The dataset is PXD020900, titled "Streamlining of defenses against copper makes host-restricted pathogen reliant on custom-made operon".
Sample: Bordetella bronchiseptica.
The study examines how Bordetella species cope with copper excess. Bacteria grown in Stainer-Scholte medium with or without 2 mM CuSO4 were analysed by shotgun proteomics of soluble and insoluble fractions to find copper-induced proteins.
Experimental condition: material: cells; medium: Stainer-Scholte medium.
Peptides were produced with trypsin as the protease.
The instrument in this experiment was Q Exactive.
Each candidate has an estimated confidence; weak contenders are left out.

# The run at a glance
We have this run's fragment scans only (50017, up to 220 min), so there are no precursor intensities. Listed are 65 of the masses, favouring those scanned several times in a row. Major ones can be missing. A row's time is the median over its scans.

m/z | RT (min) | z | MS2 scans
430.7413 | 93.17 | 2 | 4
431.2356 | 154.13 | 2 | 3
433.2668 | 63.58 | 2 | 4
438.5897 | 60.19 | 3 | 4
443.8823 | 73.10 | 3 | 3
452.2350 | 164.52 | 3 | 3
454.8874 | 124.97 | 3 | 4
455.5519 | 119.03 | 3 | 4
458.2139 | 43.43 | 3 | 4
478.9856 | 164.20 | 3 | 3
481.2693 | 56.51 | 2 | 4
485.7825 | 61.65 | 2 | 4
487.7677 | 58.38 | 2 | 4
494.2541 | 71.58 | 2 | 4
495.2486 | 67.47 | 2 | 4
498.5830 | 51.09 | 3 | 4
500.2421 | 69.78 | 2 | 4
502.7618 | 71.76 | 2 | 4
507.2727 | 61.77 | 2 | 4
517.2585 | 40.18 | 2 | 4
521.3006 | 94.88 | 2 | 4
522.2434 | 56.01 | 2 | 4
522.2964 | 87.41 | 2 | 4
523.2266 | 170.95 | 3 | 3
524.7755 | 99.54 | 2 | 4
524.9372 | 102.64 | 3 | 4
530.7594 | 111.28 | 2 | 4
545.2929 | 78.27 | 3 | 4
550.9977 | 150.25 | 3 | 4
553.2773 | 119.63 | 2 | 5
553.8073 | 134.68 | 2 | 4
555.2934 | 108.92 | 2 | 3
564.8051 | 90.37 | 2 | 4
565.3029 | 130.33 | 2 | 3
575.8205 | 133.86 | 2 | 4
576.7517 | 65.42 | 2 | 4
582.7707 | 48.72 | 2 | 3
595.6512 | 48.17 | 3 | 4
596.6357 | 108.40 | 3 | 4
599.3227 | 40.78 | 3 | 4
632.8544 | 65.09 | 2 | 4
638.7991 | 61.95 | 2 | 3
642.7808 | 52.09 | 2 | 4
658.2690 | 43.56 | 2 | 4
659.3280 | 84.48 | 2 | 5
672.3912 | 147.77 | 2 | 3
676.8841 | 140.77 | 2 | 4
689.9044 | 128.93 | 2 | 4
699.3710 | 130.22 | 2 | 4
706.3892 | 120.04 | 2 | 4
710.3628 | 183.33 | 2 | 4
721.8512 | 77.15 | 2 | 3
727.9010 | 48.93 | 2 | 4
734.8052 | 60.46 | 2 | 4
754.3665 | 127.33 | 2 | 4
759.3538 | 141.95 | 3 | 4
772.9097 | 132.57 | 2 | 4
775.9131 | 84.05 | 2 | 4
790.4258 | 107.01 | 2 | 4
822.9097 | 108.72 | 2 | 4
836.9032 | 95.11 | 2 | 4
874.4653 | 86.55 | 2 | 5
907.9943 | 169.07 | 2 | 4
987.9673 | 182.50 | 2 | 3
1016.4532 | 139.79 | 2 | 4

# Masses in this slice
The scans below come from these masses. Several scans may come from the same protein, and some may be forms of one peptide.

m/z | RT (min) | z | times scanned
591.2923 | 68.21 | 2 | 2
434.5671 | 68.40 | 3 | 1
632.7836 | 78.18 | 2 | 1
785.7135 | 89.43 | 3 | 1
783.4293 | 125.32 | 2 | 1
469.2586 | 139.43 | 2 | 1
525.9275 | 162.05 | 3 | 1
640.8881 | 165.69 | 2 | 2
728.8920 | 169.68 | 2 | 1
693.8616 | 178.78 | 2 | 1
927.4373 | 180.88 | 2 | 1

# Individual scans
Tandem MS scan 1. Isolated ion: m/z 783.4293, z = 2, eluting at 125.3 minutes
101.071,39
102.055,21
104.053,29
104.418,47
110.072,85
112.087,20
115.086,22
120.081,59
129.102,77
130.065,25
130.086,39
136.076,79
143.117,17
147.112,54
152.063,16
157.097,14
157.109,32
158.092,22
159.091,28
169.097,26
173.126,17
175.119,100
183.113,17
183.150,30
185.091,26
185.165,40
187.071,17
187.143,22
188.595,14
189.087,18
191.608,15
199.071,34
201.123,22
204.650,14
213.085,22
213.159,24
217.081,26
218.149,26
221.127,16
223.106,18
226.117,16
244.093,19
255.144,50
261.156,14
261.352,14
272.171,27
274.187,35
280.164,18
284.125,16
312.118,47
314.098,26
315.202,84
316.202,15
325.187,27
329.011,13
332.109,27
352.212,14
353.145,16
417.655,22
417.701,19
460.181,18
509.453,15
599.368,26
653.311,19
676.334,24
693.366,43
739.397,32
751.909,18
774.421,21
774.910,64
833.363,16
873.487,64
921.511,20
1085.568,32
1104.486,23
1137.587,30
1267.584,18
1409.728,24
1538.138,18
Ion assignments: y1 175.119, y2 272.171, y7 873.487, y9 1085.568, y12 1409.728, b6 693.366, y1-18 157.109, y1-17 158.092, y2-17 255.144, b6-17 676.334, precursor-18^2+ 774.421, precursor-17^2+ 774.910, int PLN 325.187, imm(Q) 101.071, imm(R-17) 112.087, imm(F) 120.081
Assignment: RPLNPDFVLNQPR
How sure: 0.90

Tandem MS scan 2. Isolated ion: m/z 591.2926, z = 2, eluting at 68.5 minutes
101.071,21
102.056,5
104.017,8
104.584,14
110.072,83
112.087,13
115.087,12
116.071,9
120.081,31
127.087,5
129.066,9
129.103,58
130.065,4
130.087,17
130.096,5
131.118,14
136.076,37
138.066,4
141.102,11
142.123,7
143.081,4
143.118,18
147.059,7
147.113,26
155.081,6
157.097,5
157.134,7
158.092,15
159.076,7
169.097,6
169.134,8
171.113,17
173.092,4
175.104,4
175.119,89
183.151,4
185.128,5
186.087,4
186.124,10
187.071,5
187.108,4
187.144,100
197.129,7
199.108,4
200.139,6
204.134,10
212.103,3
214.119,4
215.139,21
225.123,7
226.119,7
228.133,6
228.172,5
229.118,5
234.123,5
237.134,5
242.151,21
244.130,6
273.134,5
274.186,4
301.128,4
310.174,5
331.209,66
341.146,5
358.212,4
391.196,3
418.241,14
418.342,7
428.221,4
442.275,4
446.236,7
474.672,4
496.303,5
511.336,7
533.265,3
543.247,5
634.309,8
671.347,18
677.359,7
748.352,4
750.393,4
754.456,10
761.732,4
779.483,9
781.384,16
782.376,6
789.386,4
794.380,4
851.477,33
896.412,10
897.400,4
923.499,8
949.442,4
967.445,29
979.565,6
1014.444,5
Ion assignments: y1 175.119, y3 418.241, y4 533.265, y5 634.309, y6 781.384, y6^2+ 391.196, y7 896.412, y8 967.445, b2 215.139, y1-17 158.092, y8-18 949.442, b2-18 197.129, a2 187.144, imm(R-17) 112.087, imm(F) 120.081
Assignment: TIADFTDKDR
How sure: 0.99

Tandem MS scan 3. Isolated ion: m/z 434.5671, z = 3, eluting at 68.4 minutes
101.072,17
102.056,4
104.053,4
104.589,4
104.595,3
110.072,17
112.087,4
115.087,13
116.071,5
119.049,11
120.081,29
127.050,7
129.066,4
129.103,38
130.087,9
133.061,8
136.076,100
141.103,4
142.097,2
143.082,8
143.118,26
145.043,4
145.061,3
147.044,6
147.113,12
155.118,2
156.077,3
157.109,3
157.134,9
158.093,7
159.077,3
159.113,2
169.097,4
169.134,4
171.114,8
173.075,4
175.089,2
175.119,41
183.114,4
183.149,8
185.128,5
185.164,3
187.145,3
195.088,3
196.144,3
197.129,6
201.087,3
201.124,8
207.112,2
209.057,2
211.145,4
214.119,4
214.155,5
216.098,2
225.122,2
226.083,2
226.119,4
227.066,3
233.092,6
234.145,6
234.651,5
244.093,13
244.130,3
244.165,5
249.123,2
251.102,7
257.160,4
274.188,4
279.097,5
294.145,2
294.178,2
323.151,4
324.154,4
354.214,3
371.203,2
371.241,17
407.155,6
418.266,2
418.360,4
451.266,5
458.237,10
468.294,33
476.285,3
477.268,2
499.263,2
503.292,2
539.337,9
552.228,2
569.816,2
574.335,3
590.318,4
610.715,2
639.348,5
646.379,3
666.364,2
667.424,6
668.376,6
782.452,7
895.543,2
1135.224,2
Ion assignments: y1 175.119, y2 274.188, y3 371.241, y4 468.294, y4^2+ 234.651, y5 539.337, y6 667.424, y7 782.452, y8 895.543, y10^2+ 569.816, b2 279.097, b3 407.155, y1-18 157.109, y1-17 158.093, y2-17 257.160, y3-17 354.214, y4-17 451.266, y9-18^2+ 503.292, a2 251.102, imm(Q) 101.072, imm(R-17) 112.087, imm(Y) 136.076
Assignment: YDQIDKAPPVR
How sure: 0.99

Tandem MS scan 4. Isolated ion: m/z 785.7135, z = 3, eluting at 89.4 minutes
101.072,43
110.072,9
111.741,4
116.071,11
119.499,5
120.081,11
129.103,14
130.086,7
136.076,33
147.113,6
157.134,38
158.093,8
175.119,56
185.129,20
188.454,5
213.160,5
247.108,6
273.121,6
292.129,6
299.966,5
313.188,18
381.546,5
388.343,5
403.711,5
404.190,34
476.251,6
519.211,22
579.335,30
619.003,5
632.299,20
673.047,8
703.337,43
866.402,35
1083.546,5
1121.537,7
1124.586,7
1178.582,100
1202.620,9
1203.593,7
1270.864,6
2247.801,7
Ion assignments: nothing assigned
Assignment: unknown

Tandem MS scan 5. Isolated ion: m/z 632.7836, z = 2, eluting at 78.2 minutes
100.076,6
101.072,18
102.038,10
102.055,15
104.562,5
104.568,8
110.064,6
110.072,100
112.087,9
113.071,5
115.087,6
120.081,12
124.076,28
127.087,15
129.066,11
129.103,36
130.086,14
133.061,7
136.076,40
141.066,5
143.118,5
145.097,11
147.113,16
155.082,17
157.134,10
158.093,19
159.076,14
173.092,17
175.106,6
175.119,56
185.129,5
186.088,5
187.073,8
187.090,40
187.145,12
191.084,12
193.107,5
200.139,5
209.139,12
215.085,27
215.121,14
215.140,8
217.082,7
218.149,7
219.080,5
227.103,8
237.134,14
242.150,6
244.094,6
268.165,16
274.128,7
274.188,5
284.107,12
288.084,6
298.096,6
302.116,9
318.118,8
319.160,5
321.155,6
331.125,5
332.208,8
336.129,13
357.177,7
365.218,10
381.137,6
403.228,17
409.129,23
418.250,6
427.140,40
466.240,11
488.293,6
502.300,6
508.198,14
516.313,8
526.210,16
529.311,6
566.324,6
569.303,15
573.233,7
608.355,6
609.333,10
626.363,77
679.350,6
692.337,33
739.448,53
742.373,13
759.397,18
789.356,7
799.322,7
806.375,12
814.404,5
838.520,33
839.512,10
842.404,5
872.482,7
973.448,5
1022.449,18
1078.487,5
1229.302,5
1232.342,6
Ion assignments: nothing assigned
Assignment: unidentified
Several fragments fit a peptide of similar m/z: EC(cam)HVLPPAVSR, charge 2, m/z 632.83; its peaks: y1 175.119, b3 427.140, b4 526.210, y5 529.311, y6 626.363, y7 739.448, y8 838.520

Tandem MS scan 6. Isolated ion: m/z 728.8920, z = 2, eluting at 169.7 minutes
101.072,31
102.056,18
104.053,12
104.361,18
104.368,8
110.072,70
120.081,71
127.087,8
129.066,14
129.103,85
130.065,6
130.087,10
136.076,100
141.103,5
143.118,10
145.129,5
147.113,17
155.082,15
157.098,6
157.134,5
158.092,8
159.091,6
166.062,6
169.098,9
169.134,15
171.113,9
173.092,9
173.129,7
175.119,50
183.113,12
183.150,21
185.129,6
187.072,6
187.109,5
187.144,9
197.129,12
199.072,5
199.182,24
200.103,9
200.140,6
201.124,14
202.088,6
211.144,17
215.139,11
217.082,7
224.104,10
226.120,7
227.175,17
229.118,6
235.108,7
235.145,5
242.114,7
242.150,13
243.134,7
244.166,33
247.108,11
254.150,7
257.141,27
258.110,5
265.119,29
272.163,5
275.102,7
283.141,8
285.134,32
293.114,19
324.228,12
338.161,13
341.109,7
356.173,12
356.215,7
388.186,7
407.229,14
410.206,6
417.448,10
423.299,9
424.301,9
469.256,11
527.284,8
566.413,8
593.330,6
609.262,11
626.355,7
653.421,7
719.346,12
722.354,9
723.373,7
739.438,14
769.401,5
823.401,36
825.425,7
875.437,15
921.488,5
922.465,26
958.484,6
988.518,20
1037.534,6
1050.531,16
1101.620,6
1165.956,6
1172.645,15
Ion assignments: y1 175.119, y6 719.346, y8 875.437, y9 988.518, y10 1101.620, y11 1172.645, b2 285.134, b3 356.173, b4 469.256, y1-17 158.092, b3-18 338.161, a2 257.141, int GVP 254.150, imm(E) 102.056, imm(H) 110.072, imm(F) 120.081
Assignment: HFAIIGVPENFGR
How sure: 0.99

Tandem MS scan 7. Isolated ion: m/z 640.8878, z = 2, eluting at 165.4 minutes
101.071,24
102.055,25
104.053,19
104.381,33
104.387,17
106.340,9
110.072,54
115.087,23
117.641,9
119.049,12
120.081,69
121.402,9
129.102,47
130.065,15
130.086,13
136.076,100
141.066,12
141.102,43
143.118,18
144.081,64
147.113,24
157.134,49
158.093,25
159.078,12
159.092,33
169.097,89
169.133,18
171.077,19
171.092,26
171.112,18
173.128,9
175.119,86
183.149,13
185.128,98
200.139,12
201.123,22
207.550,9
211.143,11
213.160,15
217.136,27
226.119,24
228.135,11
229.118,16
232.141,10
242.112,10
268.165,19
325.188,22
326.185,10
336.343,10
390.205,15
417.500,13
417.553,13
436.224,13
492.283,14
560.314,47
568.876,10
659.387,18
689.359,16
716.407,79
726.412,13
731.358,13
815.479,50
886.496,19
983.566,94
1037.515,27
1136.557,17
Ion assignments: y1 175.119, y5 560.314, y6 659.387, y7 716.407, y8 815.479, y9 886.496, y10 983.566, y10^2+ 492.283, b2 185.128, y1-17 158.093, a2 157.134, int AVG 228.135, int PAV 268.165, int PAVG 325.188, imm(Q) 101.071
Assignment: IALPAVGVSVQAR
How sure: 0.99

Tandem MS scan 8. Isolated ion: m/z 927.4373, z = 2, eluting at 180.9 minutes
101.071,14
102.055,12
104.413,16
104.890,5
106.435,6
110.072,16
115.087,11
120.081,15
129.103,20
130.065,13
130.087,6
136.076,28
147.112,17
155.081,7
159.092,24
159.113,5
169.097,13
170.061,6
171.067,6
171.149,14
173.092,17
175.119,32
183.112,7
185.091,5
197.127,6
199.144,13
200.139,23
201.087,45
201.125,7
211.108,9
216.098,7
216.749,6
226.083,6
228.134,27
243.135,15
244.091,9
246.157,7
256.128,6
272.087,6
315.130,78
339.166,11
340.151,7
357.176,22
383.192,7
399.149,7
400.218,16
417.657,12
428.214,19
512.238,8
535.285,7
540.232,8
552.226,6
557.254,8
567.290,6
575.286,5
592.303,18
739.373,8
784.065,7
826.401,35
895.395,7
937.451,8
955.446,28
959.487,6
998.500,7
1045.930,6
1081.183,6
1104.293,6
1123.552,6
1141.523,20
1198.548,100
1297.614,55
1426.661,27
Ion assignments: y1 175.119, y2 246.157, y5 535.285, y6 592.303, y7 739.373, y8 826.401, y9 955.446, y10 1141.523, y11 1198.548, y12 1297.614, y13 1426.661, b2 201.087, b3 315.130, b4 428.214, b5 557.254, b5-17 540.232, a2 173.092, a4 400.218, int NL-28 200.139, int EN-28 216.098, int EN-18 226.083, int NL 228.134, int LE 243.135, int EN 244.091, int ENL-18 339.166, int ENL 357.176, imm(E) 102.055, imm(F) 120.081, imm(W) 159.092
Assignment: AENLEVGWESFGTTSAR
How sure: 0.99

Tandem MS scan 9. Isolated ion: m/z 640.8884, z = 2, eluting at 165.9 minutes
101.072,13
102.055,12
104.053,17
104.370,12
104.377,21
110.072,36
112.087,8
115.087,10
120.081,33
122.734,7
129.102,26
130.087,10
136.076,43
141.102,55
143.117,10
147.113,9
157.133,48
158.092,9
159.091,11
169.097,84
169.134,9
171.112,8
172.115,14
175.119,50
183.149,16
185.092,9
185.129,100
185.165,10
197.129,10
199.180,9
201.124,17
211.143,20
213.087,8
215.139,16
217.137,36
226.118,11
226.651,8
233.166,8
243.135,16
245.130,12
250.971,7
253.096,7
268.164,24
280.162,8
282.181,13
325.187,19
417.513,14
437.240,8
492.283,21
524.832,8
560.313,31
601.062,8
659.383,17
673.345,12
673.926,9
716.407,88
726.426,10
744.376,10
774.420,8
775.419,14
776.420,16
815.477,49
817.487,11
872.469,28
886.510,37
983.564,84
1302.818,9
The same precursor as scan 7. Shared peaks include scan 7's y1, y5, y6, y7, y8, y9, y10 and y10^2+.
Ion assignments: y1 175.119, y5 560.313, y6 659.383, y7 716.407, y8 815.477, y9 886.510, y10 983.564, y10^2+ 492.283, b2 185.129, y1-17 158.092, a2 157.133, int PAV 268.164, int ALP 282.181, int PAVG 325.187, imm(Q) 101.072, imm(R-17) 112.087
Assignment: IALPAVGVSVQAR
How sure: 0.99

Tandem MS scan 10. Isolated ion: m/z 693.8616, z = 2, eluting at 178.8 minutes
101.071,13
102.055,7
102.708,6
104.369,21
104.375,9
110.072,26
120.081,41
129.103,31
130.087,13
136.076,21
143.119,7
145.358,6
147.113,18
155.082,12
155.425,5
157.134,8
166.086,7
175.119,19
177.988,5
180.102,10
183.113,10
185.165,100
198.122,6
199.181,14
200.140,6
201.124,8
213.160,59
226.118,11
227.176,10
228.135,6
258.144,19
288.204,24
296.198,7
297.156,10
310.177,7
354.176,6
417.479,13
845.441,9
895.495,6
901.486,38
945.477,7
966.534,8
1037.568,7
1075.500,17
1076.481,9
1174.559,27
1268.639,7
Ion assignments: y1 147.113, y2 310.177, y7 845.441, y9 1075.500, y10 1174.559, b2 213.160, y1-18 129.103, y1-17 130.087, a2 185.165, int SL-18 183.113, int SL 201.124, imm(F) 120.081, imm(Y) 136.076
Assignment: VLVDDTSFSLYK
How sure: 0.90

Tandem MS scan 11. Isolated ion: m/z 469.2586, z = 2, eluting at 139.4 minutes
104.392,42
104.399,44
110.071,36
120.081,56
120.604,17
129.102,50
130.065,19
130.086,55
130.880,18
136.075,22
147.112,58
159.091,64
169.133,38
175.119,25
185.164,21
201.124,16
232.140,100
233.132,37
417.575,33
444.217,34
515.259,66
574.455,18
Ion assignments: y1 175.119, y2 232.140, y4 444.217, y5 515.259
Assignment: (pyro)-QVVIAPDGR
How sure: 0.70
Other candidates: anything else 0.30

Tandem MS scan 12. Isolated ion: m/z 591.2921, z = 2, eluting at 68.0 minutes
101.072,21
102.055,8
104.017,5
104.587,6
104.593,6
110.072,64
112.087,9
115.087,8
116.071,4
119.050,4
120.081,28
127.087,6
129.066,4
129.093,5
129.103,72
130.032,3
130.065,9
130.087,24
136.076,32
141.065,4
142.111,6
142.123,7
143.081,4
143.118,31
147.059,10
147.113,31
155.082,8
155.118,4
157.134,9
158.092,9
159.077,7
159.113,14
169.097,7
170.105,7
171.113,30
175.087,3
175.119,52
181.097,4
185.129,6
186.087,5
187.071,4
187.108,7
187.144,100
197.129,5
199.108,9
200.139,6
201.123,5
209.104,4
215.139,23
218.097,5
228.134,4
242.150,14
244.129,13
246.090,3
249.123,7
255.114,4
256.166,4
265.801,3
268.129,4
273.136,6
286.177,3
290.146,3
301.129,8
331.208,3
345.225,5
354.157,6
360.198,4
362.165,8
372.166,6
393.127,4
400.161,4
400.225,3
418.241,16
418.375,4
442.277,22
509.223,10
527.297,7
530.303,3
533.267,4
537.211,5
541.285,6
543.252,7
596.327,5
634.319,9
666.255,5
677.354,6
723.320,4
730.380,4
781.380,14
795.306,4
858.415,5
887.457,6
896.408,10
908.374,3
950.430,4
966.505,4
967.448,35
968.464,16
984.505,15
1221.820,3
Same precursor as scan 2. The peaks in common include that scan's b2, y1, y3, y4, y5, y6, y7 and y8.
Ion assignments: y1 175.119, y2 290.146, y3 418.241, y4 533.267, y5 634.319, y6 781.380, y7 896.408, y8 967.448, b2 215.139, b3 286.177, y1-17 158.092, y3-18 400.225, y8-17 950.430, b2-18 197.129, a2 187.144, imm(R-17) 112.087, imm(F) 120.081
Assignment: TIADFTDKDR
How sure: 0.99

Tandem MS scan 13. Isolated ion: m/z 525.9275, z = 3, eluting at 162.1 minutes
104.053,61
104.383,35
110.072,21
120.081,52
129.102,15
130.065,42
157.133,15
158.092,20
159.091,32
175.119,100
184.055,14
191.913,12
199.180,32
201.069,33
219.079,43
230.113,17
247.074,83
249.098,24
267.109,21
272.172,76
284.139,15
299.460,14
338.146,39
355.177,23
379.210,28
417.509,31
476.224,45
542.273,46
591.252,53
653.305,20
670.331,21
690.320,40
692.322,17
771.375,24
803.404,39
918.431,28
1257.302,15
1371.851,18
Ion assignments: y1 175.119, y3 379.210, y4 542.273, y5 670.331, y6 771.375, b2 267.109, b3 338.146, b6 692.322, y1-17 158.092, y5-17 653.305, b2-18 249.098, int APW 355.177, imm(H) 110.072, imm(F) 120.081, imm(W) 159.091
Assignment: EHAPWALTQYGFR
How sure: 0.99
Probable co-eluting peptide: MDLVDWDR, charge 2, m/z 525.24; its peaks: b2 247.074, y3 476.224, y4 591.252, y5 690.320, y6 803.404, y7 918.431

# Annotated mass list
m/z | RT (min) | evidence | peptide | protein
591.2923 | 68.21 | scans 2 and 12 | TIADFTDKDR | NMT1/THI5-like protein (A0ABR4RF45)
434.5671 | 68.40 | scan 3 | YDQIDKAPPVR | NMT1/THI5-like protein (A0ABR4RH01)
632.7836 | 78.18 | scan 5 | no label | -
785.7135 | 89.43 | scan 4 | no label | -
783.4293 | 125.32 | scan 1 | RPLNPDFVLNQPR | leuD1
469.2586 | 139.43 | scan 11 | (pyro)-QVVIAPDGR (uncertain) | leuD1, if the peptide is right
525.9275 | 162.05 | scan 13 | EHAPWALTQYGFR | leuD1
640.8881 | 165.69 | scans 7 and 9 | IALPAVGVSVQAR | NMT1/THI5-like protein (A0ABR4RF45)
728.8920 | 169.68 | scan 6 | HFAIIGVPENFGR | NMT1/THI5-like protein (A0ABR4RH01)
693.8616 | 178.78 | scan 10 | VLVDDTSFSLYK | NMT1/THI5-like protein (A0ABR4RH01)
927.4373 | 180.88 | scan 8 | AENLEVGWESFGTTSAR | NMT1/THI5-like protein (A0ABR4RH01)

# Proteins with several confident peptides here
- Scans 1 and 13: 2 peptides of 3-isopropylmalate dehydratase small subunit 1 (leuD1, Q7WKH5). These scans cover residues 61-73 and 93-105 of its 216 residues. Scan 11 may belong here too.
- Scans 2, 7, 9 and 12: 2 peptides of NMT1/THI5-like protein (L490_4830, A0ABR4RF45). These scans cover residues 141-163 of its 347 residues.
- Scans 3, 6, 8 and 10: 4 peptides of NMT1/THI5-like protein (L490_4943, A0ABR4RH01). These scans cover residues 59-75, 104-116, 204-215 and 315-325 of its 333 residues.